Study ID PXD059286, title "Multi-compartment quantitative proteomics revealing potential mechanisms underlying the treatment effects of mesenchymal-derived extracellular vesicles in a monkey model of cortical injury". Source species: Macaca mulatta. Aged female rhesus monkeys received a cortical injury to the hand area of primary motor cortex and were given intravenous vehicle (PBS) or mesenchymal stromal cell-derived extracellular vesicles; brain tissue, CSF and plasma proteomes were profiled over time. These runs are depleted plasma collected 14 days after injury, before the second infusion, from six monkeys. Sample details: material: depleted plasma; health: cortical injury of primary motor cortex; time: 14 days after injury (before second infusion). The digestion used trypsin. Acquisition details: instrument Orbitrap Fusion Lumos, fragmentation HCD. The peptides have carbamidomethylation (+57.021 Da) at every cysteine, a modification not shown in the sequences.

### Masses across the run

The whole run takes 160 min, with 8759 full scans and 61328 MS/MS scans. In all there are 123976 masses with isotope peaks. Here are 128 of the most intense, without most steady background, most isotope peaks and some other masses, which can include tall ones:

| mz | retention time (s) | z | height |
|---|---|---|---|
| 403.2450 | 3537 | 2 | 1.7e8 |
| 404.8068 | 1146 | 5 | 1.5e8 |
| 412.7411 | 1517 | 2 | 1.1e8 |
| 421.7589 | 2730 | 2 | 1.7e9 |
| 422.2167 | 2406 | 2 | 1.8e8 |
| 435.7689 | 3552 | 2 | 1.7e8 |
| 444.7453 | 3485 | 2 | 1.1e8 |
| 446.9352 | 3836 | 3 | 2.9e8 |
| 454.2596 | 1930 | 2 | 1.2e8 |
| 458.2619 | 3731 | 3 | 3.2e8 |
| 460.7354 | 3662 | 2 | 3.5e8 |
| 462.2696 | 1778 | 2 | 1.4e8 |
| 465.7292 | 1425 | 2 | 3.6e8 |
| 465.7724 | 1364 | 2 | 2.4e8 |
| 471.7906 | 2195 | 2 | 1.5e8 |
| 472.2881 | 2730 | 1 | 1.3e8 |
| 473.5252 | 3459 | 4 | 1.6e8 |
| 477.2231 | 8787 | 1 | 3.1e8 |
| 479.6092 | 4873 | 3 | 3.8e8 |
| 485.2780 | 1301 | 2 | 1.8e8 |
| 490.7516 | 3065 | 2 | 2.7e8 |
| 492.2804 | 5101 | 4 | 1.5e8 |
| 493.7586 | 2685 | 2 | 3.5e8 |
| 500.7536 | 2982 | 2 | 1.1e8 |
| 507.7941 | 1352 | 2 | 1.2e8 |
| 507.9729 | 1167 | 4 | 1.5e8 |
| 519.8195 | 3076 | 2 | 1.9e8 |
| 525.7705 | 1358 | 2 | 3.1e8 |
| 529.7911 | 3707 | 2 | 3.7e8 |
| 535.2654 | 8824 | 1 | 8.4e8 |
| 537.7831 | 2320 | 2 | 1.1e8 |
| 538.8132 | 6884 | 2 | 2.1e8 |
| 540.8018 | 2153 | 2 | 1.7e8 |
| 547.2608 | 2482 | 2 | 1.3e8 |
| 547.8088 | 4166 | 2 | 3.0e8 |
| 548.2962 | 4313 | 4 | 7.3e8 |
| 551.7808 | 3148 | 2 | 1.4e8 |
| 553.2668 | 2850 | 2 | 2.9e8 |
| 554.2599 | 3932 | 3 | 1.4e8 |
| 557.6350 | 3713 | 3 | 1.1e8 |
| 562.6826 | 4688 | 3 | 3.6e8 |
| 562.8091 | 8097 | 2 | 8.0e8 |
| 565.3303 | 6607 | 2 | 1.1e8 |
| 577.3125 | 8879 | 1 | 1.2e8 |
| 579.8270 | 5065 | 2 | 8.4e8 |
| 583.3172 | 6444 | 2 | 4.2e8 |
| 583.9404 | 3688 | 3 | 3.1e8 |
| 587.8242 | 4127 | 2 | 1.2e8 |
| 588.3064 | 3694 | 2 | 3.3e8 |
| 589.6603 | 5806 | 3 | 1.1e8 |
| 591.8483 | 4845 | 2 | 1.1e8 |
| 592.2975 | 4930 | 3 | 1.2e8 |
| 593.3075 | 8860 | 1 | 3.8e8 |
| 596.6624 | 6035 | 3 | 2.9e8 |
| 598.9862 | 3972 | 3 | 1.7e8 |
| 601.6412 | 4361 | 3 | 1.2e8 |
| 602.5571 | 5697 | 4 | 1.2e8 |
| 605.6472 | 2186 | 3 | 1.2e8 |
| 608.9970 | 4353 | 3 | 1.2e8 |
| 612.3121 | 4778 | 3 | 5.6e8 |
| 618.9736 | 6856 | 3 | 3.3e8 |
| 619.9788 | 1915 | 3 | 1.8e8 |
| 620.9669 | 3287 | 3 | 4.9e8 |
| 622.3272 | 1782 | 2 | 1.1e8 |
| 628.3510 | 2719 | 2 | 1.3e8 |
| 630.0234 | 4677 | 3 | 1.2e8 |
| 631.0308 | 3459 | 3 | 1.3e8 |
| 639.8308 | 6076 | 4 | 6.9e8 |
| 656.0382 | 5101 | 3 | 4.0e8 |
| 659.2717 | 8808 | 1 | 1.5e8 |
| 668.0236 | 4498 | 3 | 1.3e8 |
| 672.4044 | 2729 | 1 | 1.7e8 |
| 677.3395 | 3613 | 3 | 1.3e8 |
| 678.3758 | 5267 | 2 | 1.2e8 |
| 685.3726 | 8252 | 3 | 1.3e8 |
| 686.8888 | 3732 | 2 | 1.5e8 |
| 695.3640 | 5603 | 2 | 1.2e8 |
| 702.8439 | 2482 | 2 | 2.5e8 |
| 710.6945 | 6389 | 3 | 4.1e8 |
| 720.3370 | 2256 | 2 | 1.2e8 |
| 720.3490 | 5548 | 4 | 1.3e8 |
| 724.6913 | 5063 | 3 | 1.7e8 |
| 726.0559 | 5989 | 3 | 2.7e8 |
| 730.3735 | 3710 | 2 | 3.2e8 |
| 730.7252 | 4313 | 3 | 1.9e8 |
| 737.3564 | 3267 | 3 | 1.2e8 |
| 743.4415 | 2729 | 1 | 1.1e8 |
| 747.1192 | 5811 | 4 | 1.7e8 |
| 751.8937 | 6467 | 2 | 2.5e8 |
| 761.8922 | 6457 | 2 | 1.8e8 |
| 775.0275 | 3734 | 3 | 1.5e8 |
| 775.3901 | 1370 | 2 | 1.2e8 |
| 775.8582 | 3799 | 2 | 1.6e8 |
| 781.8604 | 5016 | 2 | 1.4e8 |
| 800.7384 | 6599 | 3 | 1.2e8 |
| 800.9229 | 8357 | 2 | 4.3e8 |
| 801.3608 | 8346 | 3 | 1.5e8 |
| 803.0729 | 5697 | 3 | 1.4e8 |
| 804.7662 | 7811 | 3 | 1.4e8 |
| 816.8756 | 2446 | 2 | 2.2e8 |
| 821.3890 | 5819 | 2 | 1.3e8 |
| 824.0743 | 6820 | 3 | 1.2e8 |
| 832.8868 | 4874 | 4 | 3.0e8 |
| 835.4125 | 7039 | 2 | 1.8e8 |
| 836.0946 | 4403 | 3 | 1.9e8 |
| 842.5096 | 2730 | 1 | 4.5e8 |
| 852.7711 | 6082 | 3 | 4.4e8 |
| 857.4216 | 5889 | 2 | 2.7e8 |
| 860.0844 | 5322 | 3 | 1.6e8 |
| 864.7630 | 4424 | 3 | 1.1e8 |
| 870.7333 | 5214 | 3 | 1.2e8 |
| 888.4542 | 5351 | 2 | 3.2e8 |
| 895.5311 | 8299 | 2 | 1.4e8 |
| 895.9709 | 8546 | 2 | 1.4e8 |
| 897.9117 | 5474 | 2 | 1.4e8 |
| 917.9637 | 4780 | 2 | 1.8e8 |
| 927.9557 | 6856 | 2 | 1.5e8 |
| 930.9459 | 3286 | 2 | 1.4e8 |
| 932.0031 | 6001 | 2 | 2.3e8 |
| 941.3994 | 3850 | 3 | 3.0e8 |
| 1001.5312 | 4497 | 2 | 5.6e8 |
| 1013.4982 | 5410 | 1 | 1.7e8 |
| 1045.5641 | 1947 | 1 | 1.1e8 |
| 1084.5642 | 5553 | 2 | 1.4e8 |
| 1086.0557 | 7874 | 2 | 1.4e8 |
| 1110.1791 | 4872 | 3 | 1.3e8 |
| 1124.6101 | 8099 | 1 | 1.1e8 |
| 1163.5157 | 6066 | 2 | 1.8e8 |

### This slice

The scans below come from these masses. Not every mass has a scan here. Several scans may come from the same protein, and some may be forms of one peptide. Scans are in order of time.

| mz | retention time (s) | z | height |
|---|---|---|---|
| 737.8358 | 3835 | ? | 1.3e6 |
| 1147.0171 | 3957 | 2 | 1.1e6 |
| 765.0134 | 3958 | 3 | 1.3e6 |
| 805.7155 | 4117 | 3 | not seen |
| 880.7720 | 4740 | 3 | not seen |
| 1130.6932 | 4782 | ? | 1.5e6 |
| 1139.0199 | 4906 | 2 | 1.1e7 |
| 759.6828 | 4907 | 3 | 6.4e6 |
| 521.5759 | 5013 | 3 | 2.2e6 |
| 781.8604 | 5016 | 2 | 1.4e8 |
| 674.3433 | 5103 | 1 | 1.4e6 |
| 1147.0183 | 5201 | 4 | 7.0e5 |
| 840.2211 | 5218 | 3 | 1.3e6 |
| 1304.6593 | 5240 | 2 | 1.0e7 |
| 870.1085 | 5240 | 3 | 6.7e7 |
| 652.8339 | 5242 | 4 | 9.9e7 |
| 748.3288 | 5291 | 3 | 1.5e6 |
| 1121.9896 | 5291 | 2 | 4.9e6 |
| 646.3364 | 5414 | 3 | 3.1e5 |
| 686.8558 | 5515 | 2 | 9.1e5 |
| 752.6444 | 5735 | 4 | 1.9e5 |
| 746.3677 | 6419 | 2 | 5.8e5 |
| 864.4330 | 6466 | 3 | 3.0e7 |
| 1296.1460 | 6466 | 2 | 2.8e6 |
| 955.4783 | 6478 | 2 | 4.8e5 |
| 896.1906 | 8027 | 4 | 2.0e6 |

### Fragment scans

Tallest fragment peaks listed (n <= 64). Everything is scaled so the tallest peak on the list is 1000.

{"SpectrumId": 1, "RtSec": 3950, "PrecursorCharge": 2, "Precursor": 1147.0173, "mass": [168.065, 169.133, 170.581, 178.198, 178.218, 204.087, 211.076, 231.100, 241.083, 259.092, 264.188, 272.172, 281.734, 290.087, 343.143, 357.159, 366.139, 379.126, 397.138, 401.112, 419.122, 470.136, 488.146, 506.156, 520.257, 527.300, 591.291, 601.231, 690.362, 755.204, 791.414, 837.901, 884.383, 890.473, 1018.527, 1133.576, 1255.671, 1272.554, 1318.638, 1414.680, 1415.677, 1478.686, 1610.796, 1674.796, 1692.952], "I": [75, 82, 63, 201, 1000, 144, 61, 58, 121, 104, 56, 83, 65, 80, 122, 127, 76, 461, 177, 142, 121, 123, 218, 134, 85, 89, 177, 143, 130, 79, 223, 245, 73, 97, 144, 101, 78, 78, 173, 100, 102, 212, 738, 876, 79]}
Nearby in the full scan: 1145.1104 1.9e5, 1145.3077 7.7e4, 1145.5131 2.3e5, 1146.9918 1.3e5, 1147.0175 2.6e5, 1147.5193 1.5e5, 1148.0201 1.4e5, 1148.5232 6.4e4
Best hit: EECSIPVCGQDQVTVAM[+15.9949]TPR
Confidence: 99%
Protein: Prothrombin (EGK_06305, G7NDG8)
Peaks accounted for: 272.172: y_2 | 520.257: y_4 | 591.291: y_5 | 690.362: y_6 | 791.414: y_7 | 890.473: y_8 | 1018.527: y_9 | 1133.576: y_10 | 1318.638: y_12 | 1478.686: y_13 | 1674.796: y_15 | 837.901: y_15(2+) | 259.092: b_2 | 419.122: b_3 | 506.156: b_4 | 1414.680: y_13-CH4SO | 1610.796: y_15-CH4SO | 241.083: b_2-H2O | 401.112: b_3-H2O | 488.146: b_4-H2O | 601.231: b_5-H2O | 231.100: a_2 | 357.159: PVC internal | 1415.677: y_13-CH4SO iso1

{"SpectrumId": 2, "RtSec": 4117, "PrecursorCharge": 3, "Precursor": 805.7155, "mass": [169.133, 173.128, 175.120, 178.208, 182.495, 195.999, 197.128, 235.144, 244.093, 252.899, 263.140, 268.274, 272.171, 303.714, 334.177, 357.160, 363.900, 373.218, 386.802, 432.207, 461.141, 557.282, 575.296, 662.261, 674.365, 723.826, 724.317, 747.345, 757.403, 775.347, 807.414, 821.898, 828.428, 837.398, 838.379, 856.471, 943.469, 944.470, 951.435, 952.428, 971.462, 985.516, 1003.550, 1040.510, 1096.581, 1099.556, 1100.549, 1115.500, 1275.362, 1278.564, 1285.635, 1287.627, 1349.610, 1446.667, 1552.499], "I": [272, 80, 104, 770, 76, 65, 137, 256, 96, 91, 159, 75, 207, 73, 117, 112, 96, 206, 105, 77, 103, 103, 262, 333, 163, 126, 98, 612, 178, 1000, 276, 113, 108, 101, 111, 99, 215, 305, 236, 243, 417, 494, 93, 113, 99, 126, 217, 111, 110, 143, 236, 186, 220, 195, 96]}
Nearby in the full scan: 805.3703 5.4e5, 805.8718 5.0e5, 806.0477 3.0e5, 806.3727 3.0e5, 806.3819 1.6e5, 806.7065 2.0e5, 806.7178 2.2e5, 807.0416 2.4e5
Best hit: REECSIPVCGQDQVT[-18.0106]VAMTPR
Confidence: 90%
Protein: Prothrombin (EGK_06305, G7NDG8)
Peaks accounted for: 175.120: y_1 | 272.171: y_2 | 373.218: y_3 | 575.296: y_5 | 674.365: y_6 | 757.403: y_7 | 856.471: y_8 | 1099.556: y_10 | 662.261: b_5 | 775.347: b_6 | 971.462: b_8 | 557.282: y_5-H2O | 747.345: a_6 | 943.469: a_8 | 357.160: PVC internal

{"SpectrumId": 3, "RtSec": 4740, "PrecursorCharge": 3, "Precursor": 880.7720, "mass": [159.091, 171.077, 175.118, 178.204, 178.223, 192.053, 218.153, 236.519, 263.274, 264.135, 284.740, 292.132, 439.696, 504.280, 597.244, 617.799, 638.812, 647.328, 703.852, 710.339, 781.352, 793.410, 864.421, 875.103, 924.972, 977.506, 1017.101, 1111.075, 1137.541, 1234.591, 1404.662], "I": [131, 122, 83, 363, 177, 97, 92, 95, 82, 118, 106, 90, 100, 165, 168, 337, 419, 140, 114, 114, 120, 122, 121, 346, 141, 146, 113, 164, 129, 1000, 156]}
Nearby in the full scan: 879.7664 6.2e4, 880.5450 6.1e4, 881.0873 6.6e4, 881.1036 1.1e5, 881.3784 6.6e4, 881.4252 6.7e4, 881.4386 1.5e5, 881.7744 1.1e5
Best hit: QYQGHLAVTTHGLPCLAW[+31.9898]ASAQAK
Confidence: 40%
Protein: Prothrombin (EGK_06305, G7NDG8), if the peptide is right
Peaks accounted for: 218.153: y_2 | 504.280: y_5 | 864.421: y_8 | 977.506: y_9 | 1137.541: y_10 | 1234.591: y_11 | 617.799: y_11(2+) | 1111.075: y_21(2+) | 292.132: b_2 | 647.328: b_12(2+) | 703.852: b_13(2+) | 597.244: b_5-NH3 | 710.339: b_6-NH3 | 781.352: b_7-NH3 | 638.812: b_12-NH3(2+) | 264.135: a_2 | 875.103: prec-NH3(3+) | 159.091: immonium W

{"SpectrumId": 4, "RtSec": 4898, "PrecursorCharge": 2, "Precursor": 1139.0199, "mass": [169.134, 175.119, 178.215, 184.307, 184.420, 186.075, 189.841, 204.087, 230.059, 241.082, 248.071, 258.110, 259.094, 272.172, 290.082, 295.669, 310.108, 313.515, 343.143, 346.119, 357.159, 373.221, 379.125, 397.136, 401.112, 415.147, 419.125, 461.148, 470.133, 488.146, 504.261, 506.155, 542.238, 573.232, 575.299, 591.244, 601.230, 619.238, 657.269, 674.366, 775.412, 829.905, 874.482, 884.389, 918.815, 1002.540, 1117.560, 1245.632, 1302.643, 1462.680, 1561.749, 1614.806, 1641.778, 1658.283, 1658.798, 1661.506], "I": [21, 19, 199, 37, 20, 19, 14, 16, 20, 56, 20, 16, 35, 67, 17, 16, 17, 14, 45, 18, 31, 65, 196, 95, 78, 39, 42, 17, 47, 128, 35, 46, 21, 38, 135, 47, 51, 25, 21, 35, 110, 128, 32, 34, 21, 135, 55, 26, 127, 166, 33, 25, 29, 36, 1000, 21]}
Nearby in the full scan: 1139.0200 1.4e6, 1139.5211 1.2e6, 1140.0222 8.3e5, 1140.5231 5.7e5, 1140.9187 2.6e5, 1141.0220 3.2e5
Relative to scan 1, the neutral mass is about 15.99 Da lighter. Recurring here: that scan's b_2, b_3, b_4 and y_2. Moved by the same mass: scan 1's y_4 to 504.261, y_5 to 575.299, y_6 to 674.366, y_7 to 775.412, y_8 to 874.482.
Best hit: EECSIPVCGQDQVTVAMTPR
Confidence: 99%
Protein: Prothrombin (EGK_06305, G7NDG8)
Peaks accounted for: 175.119: y_1 | 272.172: y_2 | 373.221: y_3 | 504.261: y_4 | 575.299: y_5 | 674.366: y_6 | 775.412: y_7 | 874.482: y_8 | 1002.540: y_9 | 1117.560: y_10 | 1245.632: y_11 | 1302.643: y_12 | 1462.680: y_13 | 1561.749: y_14 | 1658.798: y_15 | 829.905: y_15(2+) | 259.094: b_2 | 419.125: b_3 | 506.155: b_4 | 619.238: b_5 | 1641.778: y_15-NH3 | 241.082: b_2-H2O | 401.112: b_3-H2O | 488.146: b_4-H2O | 601.230: b_5-H2O | 591.244: a_5 | 230.059: CS-H2O internal | 248.071: CS internal | 290.082: EC internal | 346.119: CGQ internal | 357.159: PVC internal | 461.148: CGQD internal | 542.238: PVCGQ internal | 657.269: PVCGQD internal

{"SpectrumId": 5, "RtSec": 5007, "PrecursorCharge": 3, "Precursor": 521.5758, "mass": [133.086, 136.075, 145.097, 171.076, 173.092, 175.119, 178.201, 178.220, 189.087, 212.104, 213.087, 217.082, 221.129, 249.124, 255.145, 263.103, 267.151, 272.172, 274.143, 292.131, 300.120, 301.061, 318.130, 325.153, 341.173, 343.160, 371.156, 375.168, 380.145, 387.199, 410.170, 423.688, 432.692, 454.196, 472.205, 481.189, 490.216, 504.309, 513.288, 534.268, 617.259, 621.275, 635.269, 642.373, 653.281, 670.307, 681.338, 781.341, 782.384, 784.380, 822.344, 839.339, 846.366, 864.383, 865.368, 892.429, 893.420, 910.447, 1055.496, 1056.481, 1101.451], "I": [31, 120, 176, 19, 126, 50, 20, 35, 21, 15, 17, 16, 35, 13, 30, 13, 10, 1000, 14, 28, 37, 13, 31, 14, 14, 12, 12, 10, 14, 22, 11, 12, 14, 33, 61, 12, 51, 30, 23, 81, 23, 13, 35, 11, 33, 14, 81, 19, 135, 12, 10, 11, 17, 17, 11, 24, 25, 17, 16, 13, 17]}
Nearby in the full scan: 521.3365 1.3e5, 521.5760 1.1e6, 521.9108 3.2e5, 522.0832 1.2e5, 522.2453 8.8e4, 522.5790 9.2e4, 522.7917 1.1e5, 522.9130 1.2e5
Best hit: TATSEYQTFFDPR
Confidence: 99%
Protein: Prothrombin (EGK_06305, G7NDG8)
Peaks accounted for: 175.119: y_1 | 272.172: y_2 | 387.199: y_3 | 534.268: y_4 | 681.338: y_5 | 341.173: y_5(2+) | 782.384: y_6 | 910.447: y_7 | 173.092: b_2 | 274.143: b_3 | 490.216: b_5 | 653.281: b_6 | 781.341: b_7 | 255.145: y_2-NH3 | 892.429: y_7-H2O | 893.420: y_7-NH3 | 1055.496: y_8-H2O | 1056.481: y_8-NH3 | 343.160: b_4-H2O | 472.205: b_5-H2O | 635.269: b_6-H2O | 864.383: b_8-H2O | 865.368: b_8-NH3 | 145.097: a_2 | 171.076: TS-H2O internal | 189.087: TS internal | 213.087: DP internal | 217.082: SE internal | 221.129: TF-CO internal | 249.124: TF internal | 263.103: FD internal | 292.131: YQ internal | 300.120: TSE-H2O internal | 318.130: TSE internal | 380.145: SEY internal | 410.170: FFD internal | 136.075: immonium Y

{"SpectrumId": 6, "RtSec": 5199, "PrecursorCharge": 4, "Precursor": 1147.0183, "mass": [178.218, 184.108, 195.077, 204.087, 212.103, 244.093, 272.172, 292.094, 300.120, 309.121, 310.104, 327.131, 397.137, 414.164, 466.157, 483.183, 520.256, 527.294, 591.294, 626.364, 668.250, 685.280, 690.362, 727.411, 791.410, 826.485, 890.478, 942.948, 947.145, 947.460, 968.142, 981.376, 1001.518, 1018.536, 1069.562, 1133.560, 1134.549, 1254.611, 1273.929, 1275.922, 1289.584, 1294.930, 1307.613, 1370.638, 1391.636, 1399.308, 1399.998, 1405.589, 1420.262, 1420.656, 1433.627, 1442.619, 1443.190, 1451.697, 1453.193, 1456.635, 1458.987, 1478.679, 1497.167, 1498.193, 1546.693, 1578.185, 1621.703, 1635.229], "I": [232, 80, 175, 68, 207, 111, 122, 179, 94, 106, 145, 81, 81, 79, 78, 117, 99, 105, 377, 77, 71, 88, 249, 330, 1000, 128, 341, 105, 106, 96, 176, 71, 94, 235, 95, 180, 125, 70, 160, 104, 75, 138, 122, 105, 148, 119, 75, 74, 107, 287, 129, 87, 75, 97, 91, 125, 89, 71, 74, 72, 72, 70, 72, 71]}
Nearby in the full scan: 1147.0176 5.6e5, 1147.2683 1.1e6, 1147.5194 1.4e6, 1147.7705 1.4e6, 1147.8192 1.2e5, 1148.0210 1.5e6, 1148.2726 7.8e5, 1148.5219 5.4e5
Compared with scan 1, this peptide measures about 2292.02 Da heavier. The peaks in common include scan 1's y_4, y_5, y_6, y_7, y_8, y_9, y_10 and y_13.
Best hit: NPDSSTTGPWCYTTDPTVRREECSIPVCGQDQVTVAM[+15.9949]TPR
Confidence: 90%
Protein: Prothrombin (EGK_06305, G7NDG8)
Peaks accounted for: 272.172: y_2 | 520.256: y_4 | 591.294: y_5 | 690.362: y_6 | 791.410: y_7 | 890.478: y_8 | 1018.536: y_9 | 1133.560: y_10 | 1478.679: y_13 | 1451.697: y_25(2+) | 968.142: y_25(3+) | 1275.922: y_32(3+) | 1294.930: y_33(3+) | 212.103: b_2 | 327.131: b_3 | 414.164: b_4 | 527.294: y_5-CH4SO | 626.364: y_6-CH4SO | 727.411: y_7-CH4SO | 826.485: y_8-CH4SO | 1001.518: y_9-NH3 | 1069.562: y_10-CH4SO | 1443.190: y_25-NH3(2+) | 195.077: b_2-NH3 | 309.121: b_3-H2O | 310.104: b_3-NH3 | 397.137: b_4-NH3 | 483.183: b_5-H2O | 685.280: b_7-H2O | 184.108: a_2 | 244.093: QD internal | 300.120: PDS internal

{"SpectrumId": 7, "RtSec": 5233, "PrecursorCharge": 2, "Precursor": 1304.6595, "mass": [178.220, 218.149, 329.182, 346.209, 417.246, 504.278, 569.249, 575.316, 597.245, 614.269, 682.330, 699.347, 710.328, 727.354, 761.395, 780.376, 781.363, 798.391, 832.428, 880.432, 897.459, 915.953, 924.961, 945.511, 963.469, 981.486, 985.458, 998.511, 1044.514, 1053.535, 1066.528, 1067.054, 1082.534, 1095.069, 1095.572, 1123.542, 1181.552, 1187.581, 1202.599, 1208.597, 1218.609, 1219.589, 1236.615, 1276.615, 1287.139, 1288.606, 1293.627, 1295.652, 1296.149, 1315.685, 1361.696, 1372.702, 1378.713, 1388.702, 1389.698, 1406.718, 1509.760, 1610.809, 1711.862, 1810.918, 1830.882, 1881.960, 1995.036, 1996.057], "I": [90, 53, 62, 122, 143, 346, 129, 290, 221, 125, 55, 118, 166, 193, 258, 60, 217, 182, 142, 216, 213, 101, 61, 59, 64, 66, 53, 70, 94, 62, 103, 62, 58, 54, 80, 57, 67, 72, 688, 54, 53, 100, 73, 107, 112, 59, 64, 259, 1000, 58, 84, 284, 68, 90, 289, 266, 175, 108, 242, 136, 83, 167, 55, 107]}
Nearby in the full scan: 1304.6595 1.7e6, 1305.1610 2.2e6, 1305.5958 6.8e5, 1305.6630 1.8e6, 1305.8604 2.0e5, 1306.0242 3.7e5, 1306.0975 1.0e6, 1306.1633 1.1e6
Best hit: QYQGHLAVTTHGLPCLAWASAQAK
Confidence: 99%
Protein: Prothrombin (EGK_06305, G7NDG8)
Peaks accounted for: 218.149: y_2 | 346.209: y_3 | 417.246: y_4 | 504.278: y_5 | 575.316: y_6 | 761.395: y_7 | 832.428: y_8 | 945.511: y_9 | 1202.599: y_11 | 1315.685: y_12 | 1372.702: y_13 | 1509.760: y_14 | 1610.809: y_15 | 1711.862: y_16 | 1810.918: y_17 | 1881.960: y_18 | 1995.036: y_19 | 1095.069: y_21(2+) | 614.269: b_5 | 727.354: b_6 | 798.391: b_7 | 897.459: b_8 | 998.511: b_9 | 1236.615: b_11 | 1293.627: b_12 | 1406.718: b_13 | 329.182: y_3-NH3 | 597.245: b_5-NH3 | 710.328: b_6-NH3 | 780.376: b_7-H2O | 781.363: b_7-NH3 | 880.432: b_8-NH3 | 981.486: b_9-NH3 | 1082.534: b_10-NH3 | 1218.609: b_11-H2O | 1219.589: b_11-NH3 | 1276.615: b_12-NH3 | 1388.702: b_13-H2O | 1389.698: b_13-NH3 | 1830.882: b_17-NH3 | 915.953: b_17-NH3(2+) | 1044.514: b_19-NH3(2+) | 1123.542: b_21-NH3(2+) | 1187.581: b_22-NH3(2+) | 1295.652: prec-H2O(2+) | 1296.149: prec-NH3(2+) | 1095.572: y_21(2+) iso1

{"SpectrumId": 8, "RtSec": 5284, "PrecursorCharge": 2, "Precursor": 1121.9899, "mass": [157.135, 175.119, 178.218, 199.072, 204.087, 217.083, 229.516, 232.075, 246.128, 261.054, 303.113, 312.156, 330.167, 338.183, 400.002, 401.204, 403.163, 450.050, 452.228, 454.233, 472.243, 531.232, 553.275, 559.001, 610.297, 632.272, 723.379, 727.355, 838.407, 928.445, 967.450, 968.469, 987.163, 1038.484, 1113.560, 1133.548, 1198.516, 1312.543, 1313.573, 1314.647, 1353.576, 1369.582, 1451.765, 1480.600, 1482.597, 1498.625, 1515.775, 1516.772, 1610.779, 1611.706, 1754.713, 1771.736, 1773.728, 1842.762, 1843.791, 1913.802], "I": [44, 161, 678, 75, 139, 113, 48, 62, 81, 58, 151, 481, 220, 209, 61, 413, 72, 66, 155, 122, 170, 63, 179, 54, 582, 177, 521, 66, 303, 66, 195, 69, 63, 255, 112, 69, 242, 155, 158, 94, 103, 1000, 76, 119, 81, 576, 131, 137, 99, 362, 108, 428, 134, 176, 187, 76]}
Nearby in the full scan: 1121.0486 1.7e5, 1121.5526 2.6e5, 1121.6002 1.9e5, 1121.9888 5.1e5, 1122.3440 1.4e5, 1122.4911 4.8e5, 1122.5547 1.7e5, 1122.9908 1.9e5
Best hit: DTLAACLEGNCAEDLGTNYR
Confidence: 99%
Protein: Prothrombin (EGK_06305, G7NDG8)
Peaks accounted for: 175.119: y_1 | 338.183: y_2 | 452.228: y_3 | 553.275: y_4 | 610.297: y_5 | 723.379: y_6 | 838.407: y_7 | 967.450: y_8 | 1038.484: y_9 | 1198.516: y_10 | 1369.582: y_12 | 1498.625: y_13 | 1611.706: y_14 | 1771.736: y_15 | 1842.762: y_16 | 1913.802: y_17 | 217.083: b_2 | 330.167: b_3 | 401.204: b_4 | 472.243: b_5 | 632.272: b_6 | 1480.600: y_13-H2O | 1754.713: y_15-NH3 | 199.072: b_2-H2O | 312.156: b_3-H2O | 454.233: b_5-H2O | 1773.728: b_17-H2O | 232.075: AC internal | 303.113: AAC internal | 403.163: CLE internal

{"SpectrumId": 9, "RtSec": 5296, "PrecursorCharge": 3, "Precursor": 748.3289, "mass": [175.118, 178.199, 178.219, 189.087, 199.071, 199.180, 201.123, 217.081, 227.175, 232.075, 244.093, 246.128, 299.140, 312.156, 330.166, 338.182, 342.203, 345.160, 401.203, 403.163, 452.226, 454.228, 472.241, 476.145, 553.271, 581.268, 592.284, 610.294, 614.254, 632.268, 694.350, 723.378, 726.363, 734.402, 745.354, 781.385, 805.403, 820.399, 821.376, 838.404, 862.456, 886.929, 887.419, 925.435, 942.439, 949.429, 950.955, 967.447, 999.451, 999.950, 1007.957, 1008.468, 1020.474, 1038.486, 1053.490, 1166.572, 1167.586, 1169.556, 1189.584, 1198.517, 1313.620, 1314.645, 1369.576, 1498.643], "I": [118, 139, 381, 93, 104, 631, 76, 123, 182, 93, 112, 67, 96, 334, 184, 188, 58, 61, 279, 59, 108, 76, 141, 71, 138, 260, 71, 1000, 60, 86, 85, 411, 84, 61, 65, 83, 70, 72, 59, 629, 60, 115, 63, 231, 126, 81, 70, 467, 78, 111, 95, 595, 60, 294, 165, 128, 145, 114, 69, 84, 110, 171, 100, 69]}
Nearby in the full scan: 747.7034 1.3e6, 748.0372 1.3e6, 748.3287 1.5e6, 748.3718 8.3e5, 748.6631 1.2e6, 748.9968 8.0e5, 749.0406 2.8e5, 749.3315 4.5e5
Same neutral mass as scan 8, at another charge and at about the same time. The peaks in common include scan 8's y_4, y_5, y_6, y_7, y_8, y_9, y_10 and y_12.
Best hit: DTLAACLEGNCAEDLGTNYR
Confidence: 99%
Protein: Prothrombin (EGK_06305, G7NDG8)
Peaks accounted for: 175.118: y_1 | 338.182: y_2 | 452.226: y_3 | 553.271: y_4 | 610.294: y_5 | 723.378: y_6 | 838.404: y_7 | 967.447: y_8 | 1038.486: y_9 | 1198.517: y_10 | 1369.576: y_12 | 217.081: b_2 | 330.166: b_3 | 401.203: b_4 | 472.241: b_5 | 632.268: b_6 | 745.354: b_7 | 592.284: y_5-H2O | 820.399: y_7-H2O | 821.376: y_7-NH3 | 949.429: y_8-H2O | 1020.474: y_9-H2O | 199.071: b_2-H2O | 312.156: b_3-H2O | 454.228: b_5-H2O | 614.254: b_6-H2O | 189.087: a_2 | 232.075: AC internal | 345.160: ACL internal | 403.163: CLE internal | 476.145: CAED internal
Probably mixed in: LIDQYGTHFLQSGSLGGEYR, 3+, precursor 747.70. Ions: 227.175: b_2 | 342.203: b_3 | 581.268: y_5 | 694.350: y_6 | 781.385: y_7 | 925.435: y_9 | 1053.490: y_10 | 1166.572: y_11

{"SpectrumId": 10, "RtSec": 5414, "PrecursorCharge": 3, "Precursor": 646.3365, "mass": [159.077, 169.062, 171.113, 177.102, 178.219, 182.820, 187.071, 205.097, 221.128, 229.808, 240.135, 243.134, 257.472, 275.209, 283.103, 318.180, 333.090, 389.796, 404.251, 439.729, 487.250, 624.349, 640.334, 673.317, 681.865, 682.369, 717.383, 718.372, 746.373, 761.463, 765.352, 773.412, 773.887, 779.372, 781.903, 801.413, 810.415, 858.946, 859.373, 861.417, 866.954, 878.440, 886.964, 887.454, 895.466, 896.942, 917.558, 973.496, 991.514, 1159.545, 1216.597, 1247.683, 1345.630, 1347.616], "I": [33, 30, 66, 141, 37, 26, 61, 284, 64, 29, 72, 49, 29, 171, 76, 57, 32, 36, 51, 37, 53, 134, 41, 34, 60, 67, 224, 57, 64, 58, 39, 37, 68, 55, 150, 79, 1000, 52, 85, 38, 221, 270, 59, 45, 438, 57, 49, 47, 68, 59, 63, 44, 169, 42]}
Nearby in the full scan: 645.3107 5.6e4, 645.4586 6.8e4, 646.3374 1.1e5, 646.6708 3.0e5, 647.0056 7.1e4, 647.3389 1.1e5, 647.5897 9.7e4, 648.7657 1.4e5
Best hit: FGLGEADCGLRPLFEKK
Confidence: 99%
Protein: Prothrombin (EGK_06305, G7NDG8)
Peaks accounted for: 275.209: y_2 | 404.251: y_3 | 761.463: y_6 | 917.558: y_7 | 1247.683: y_10 | 624.349: y_10(2+) | 681.865: y_11(2+) | 717.383: y_12(2+) | 781.903: y_13(2+) | 810.415: y_14(2+) | 866.954: y_15(2+) | 895.466: y_16(2+) | 205.097: b_2 | 318.180: b_3 | 801.413: y_14-H2O(2+) | 886.964: y_16-NH3(2+) | 177.102: a_2 | 640.334: prec-H2O(3+) | 159.077: GE-CO internal | 169.062: GE-H2O internal | 171.113: GL internal | 187.071: GE internal | 682.369: y_11(2+) iso1

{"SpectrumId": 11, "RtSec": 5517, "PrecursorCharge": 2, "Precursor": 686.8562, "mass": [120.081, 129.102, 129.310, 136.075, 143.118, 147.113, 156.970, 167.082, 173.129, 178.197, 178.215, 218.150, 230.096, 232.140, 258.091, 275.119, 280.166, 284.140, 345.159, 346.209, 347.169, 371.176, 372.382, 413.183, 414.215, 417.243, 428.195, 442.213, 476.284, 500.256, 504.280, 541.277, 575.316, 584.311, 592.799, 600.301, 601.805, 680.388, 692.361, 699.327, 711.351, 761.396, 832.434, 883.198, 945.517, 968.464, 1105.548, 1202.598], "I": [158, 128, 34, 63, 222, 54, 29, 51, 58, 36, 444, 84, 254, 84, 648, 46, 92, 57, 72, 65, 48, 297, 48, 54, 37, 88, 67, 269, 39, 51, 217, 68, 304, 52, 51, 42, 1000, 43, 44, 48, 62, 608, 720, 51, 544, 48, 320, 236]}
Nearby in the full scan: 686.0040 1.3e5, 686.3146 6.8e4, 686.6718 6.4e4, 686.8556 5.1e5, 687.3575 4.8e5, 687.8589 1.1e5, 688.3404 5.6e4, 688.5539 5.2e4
Compared with scan 7, the neutral mass is about 1235.61 Da lighter. The peaks in common include scan 7's y_3, y_4, y_5, y_6, y_7, y_8, y_9 and y_11.
Best hit: GLPCLAWASAQAK
Confidence: 99%
Protein: Prothrombin (EGK_06305, G7NDG8)
Peaks accounted for: 147.113: y_1 | 218.150: y_2 | 346.209: y_3 | 417.243: y_4 | 504.280: y_5 | 575.316: y_6 | 761.396: y_7 | 832.434: y_8 | 945.517: y_9 | 1105.548: y_10 | 1202.598: y_11 | 601.805: y_11(2+) | 428.195: b_4 | 541.277: b_5 | 129.102: y_1-H2O | 592.799: y_11-H2O(2+) | 143.118: a_2 | 230.096: PC-CO internal | 258.091: PC internal | 345.159: CLA internal | 371.176: LPC internal | 442.213: PCLA internal | 699.327: PCLAWA internal

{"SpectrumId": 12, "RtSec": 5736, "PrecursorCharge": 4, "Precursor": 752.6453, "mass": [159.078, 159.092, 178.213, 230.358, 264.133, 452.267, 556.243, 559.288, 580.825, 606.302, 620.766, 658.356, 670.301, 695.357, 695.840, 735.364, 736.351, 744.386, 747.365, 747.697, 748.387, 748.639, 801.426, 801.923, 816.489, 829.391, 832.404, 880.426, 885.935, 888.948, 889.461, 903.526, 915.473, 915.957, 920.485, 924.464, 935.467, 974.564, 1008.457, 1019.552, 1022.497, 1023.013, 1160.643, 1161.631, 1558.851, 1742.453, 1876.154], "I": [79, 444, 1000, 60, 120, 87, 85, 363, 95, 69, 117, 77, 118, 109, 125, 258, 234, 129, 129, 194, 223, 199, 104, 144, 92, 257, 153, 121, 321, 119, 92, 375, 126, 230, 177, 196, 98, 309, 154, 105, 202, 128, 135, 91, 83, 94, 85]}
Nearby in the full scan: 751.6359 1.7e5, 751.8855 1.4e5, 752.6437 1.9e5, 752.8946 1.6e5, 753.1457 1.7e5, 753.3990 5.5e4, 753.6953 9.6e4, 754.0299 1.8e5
Relative to scan 7, the neutral mass is about 399.25 Da heavier. Shifted by that mass: scan 7's y_4 to 816.489 (y_8 here), y_5 to 903.526 (y_9 here), y_6 to 974.564 (y_10 here), y_7 to 1160.643 (y_11 here).
Best hit: QYQGHLAVTTHGLPCLAWASAQAKALSK
Confidence: 90%
Protein: Prothrombin (EGK_06305, G7NDG8)
Peaks accounted for: 816.489: y_8 | 903.526: y_9 | 452.267: y_9(2+) | 974.564: y_10 | 1160.643: y_11 | 580.825: y_11(2+) | 801.426: y_15(2+) | 832.404: b_15(2+) | 888.948: b_16(2+) | 924.464: b_17(2+) | 744.386: y_14-NH3(2+) | 880.426: b_8-NH3 | 915.957: b_17-NH3(2+) | 264.133: a_2 | 748.387: prec-NH3(4+) | 159.092: immonium W | 748.639: prec-NH3(4+) iso1 | 801.923: y_15(2+) iso1

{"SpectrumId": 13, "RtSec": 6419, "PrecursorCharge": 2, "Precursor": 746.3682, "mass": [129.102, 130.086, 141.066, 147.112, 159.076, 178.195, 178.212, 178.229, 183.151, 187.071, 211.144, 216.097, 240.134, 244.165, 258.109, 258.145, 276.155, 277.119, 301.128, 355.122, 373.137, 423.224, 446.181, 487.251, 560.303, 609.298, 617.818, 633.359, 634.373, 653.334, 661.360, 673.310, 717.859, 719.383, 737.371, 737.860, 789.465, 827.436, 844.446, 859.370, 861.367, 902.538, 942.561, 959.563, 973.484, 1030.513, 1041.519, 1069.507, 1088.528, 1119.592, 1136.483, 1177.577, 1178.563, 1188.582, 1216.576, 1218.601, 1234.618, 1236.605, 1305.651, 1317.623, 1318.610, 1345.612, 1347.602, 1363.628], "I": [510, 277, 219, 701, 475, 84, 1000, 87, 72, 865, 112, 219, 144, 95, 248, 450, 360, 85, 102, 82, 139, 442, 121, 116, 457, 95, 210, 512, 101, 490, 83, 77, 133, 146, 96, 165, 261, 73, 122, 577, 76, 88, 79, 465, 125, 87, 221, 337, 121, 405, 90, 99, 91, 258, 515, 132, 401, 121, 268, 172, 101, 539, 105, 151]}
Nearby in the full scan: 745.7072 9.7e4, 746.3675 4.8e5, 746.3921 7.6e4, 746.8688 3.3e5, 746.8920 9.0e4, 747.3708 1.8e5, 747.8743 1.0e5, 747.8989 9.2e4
Best hit: GEADCGLRPLFEK
Confidence: 99%
Protein: Prothrombin (EGK_06305, G7NDG8)
Peaks accounted for: 147.112: y_1 | 276.155: y_2 | 423.224: y_3 | 633.359: y_5 | 789.465: y_6 | 902.538: y_7 | 959.563: y_8 | 1119.592: y_9 | 560.303: y_9(2+) | 1234.618: y_10 | 617.818: y_10(2+) | 1305.651: y_11 | 653.334: y_11(2+) | 717.859: y_12(2+) | 187.071: b_2 | 258.109: b_3 | 373.137: b_4 | 859.370: b_8 | 1069.507: b_10 | 1216.576: b_11 | 1345.612: b_12 | 673.310: b_12(2+) | 129.102: y_1-H2O | 130.086: y_1-NH3 | 258.145: y_2-H2O | 609.298: y_10-NH3(2+) | 355.122: b_4-H2O | 159.076: a_2 | 1041.519: a_10 | 1188.582: a_11 | 1317.623: a_12 | 737.371: prec-H2O(2+) | 737.860: prec-NH3(2+) | 183.151: PL-CO internal | 211.144: PL internal | 277.119: FE internal | 487.251: PLFE internal

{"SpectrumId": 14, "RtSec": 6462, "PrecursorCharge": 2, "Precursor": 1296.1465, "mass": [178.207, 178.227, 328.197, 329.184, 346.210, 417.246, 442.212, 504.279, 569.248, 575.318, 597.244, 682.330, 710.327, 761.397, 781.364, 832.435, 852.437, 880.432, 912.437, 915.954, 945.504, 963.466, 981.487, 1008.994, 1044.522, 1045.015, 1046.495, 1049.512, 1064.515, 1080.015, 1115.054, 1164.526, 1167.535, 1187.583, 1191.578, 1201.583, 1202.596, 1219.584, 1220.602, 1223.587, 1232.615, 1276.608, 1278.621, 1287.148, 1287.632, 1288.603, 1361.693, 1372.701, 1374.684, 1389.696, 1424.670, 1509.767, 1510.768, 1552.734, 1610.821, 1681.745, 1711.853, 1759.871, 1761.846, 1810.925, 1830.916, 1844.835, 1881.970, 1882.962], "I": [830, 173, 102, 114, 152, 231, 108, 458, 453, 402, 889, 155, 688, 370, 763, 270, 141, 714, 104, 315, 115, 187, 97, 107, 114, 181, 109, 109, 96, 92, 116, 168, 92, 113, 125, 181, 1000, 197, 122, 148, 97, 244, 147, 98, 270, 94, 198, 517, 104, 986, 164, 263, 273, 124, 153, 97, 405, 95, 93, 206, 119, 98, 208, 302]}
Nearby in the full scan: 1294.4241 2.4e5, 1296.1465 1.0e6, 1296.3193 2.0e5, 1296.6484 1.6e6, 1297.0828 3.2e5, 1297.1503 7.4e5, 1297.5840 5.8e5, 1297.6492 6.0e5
Compared with scan 7, this peptide measures about 17.03 Da lighter. Shared peaks include that scan's y_8, y_11, y_13, y_14, y_15, y_16, y_17 and y_18. Shifted by that mass: that scan's b_5 to 597.244, b_6 to 710.327, b_7 to 781.364, b_8 to 880.432, b_9 to 981.487.
Best hit: [-17.0265]-QYQGHLAVTTHGLPCLAWASAQAK
Confidence: 99%
Protein: Prothrombin (EGK_06305, G7NDG8)
Peaks accounted for: 346.210: y_3 | 417.246: y_4 | 504.279: y_5 | 575.318: y_6 | 761.397: y_7 | 832.435: y_8 | 1202.596: y_11 | 1372.701: y_13 | 1509.767: y_14 | 1610.821: y_15 | 1711.853: y_16 | 1810.925: y_17 | 1881.970: y_18 | 597.244: b_5 | 710.327: b_6 | 781.364: b_7 | 880.432: b_8 | 981.487: b_9 | 1219.584: b_11 | 1276.608: b_12 | 1389.696: b_13 | 1759.871: b_16 | 1830.916: b_17 | 915.954: b_17(2+) | 1008.994: b_18(2+) | 1044.522: b_19(2+) | 1187.583: b_22(2+) | 328.197: y_3-H2O | 329.184: y_3-NH3 | 963.466: b_9-H2O | 1064.515: b_10-H2O | 1201.583: b_11-H2O | 569.248: a_5 | 682.330: a_6 | 852.437: a_8 | 1361.693: a_13 | 1287.148: prec-H2O(2+) | 1287.632: prec-NH3(2+) | 442.212: PCLA internal | 1045.015: b_19(2+) iso1 | 1510.768: y_14 iso1 | 1882.962: y_18 iso1

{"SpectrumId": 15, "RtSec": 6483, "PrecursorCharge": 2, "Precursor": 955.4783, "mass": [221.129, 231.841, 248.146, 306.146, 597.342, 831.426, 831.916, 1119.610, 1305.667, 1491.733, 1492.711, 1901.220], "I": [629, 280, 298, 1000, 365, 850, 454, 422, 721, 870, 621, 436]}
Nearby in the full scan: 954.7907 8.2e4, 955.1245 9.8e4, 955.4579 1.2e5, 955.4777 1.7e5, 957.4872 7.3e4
Best hit: TFGLGEADCGLRPLFEK
Confidence: 90%
Protein: Prothrombin (EGK_06305, G7NDG8)
Peaks accounted for: 1119.610: y_9 | 1305.667: y_11 | 1491.733: y_13 | 831.426: y_15(2+) | 306.146: b_3 | 221.129: a_2

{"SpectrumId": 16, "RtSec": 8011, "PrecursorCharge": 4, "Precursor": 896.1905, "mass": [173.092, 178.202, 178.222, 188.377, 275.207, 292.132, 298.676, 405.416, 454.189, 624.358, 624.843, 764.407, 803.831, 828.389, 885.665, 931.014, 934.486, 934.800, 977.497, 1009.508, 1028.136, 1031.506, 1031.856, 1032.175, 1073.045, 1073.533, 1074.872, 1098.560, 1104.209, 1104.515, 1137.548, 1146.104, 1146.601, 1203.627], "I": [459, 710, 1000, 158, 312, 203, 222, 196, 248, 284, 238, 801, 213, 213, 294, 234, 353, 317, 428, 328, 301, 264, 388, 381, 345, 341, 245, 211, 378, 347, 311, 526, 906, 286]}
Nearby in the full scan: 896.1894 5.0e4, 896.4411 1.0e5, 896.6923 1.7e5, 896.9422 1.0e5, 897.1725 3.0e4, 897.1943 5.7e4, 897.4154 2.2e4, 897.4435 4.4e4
Best hit: TATSEYQTFFDPRTFGLGEADCGLRPLFEKK
Confidence: 60%
Protein: Prothrombin (EGK_06305, G7NDG8), if the peptide is right
Peaks accounted for: 275.207: y_2 | 624.358: y_10(2+) | 1146.104: y_20(2+) | 764.407: y_20(3+) | 1203.627: y_21(2+) | 934.486: y_24(3+) | 1031.506: y_26(3+) | 173.092: b_2 | 1146.601: y_20(2+) iso1

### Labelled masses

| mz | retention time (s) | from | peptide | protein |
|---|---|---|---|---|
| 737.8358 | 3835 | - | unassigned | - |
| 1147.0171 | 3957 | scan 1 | EECSIPVCGQDQVTVAM[+15.9949]TPR | Prothrombin (G7NDG8) |
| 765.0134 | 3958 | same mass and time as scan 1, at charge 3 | EECSIPVCGQDQVTVAM[+15.9949]TPR | Prothrombin (G7NDG8) |
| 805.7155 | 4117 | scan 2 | REECSIPVCGQDQVT[-18.0106]VAMTPR | Prothrombin (G7NDG8) |
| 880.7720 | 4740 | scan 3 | QYQGHLAVTTHGLPCLAW[+31.9898]ASAQAK (only a guess) | Prothrombin (G7NDG8), if the peptide is right |
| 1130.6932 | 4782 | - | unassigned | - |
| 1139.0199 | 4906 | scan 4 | EECSIPVCGQDQVTVAMTPR | Prothrombin (G7NDG8) |
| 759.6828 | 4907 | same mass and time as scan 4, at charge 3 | EECSIPVCGQDQVTVAMTPR | Prothrombin (G7NDG8) |
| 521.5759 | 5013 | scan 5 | TATSEYQTFFDPR | Prothrombin (G7NDG8) |
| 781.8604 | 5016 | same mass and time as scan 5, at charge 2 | TATSEYQTFFDPR | Prothrombin (G7NDG8) |
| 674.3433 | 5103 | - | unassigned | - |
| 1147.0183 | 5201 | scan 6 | NPDSSTTGPWCYTTDPTVRREECSIPVCGQDQVTVAM[+15.9949]TPR | Prothrombin (G7NDG8) |
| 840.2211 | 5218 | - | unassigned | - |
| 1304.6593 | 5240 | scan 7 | QYQGHLAVTTHGLPCLAWASAQAK | Prothrombin (G7NDG8) |
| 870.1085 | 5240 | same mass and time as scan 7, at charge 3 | QYQGHLAVTTHGLPCLAWASAQAK | Prothrombin (G7NDG8) |
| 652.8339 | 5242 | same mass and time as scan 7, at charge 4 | QYQGHLAVTTHGLPCLAWASAQAK | Prothrombin (G7NDG8) |
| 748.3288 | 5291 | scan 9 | DTLAACLEGNCAEDLGTNYR | Prothrombin (G7NDG8) |
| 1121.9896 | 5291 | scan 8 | DTLAACLEGNCAEDLGTNYR | Prothrombin (G7NDG8) |
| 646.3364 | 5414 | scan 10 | FGLGEADCGLRPLFEKK | Prothrombin (G7NDG8) |
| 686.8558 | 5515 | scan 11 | GLPCLAWASAQAK | Prothrombin (G7NDG8) |
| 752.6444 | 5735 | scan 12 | QYQGHLAVTTHGLPCLAWASAQAKALSK | Prothrombin (G7NDG8) |
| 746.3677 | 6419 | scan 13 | GEADCGLRPLFEK | Prothrombin (G7NDG8) |
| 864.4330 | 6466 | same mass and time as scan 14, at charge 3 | [-17.0265]-QYQGHLAVTTHGLPCLAWASAQAK | Prothrombin (G7NDG8) |
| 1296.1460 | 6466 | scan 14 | [-17.0265]-QYQGHLAVTTHGLPCLAWASAQAK | Prothrombin (G7NDG8) |
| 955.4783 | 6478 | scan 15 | TFGLGEADCGLRPLFEK | Prothrombin (G7NDG8) |
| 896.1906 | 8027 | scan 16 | TATSEYQTFFDPRTFGLGEADCGLRPLFEKK (uncertain) | Prothrombin (G7NDG8), if the peptide is right |

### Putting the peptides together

- Scans 1, 2, 4, 5, 6, 7, 8, 9, 10, 11, 12, 13, 14 and 15: 11 peptides of Prothrombin (EGK_06305, G7NDG8). These scans cover residues 99-118, 160-199, 218-245 and 313-343 of its 620 residues. Scans 3 and 16 may belong here too.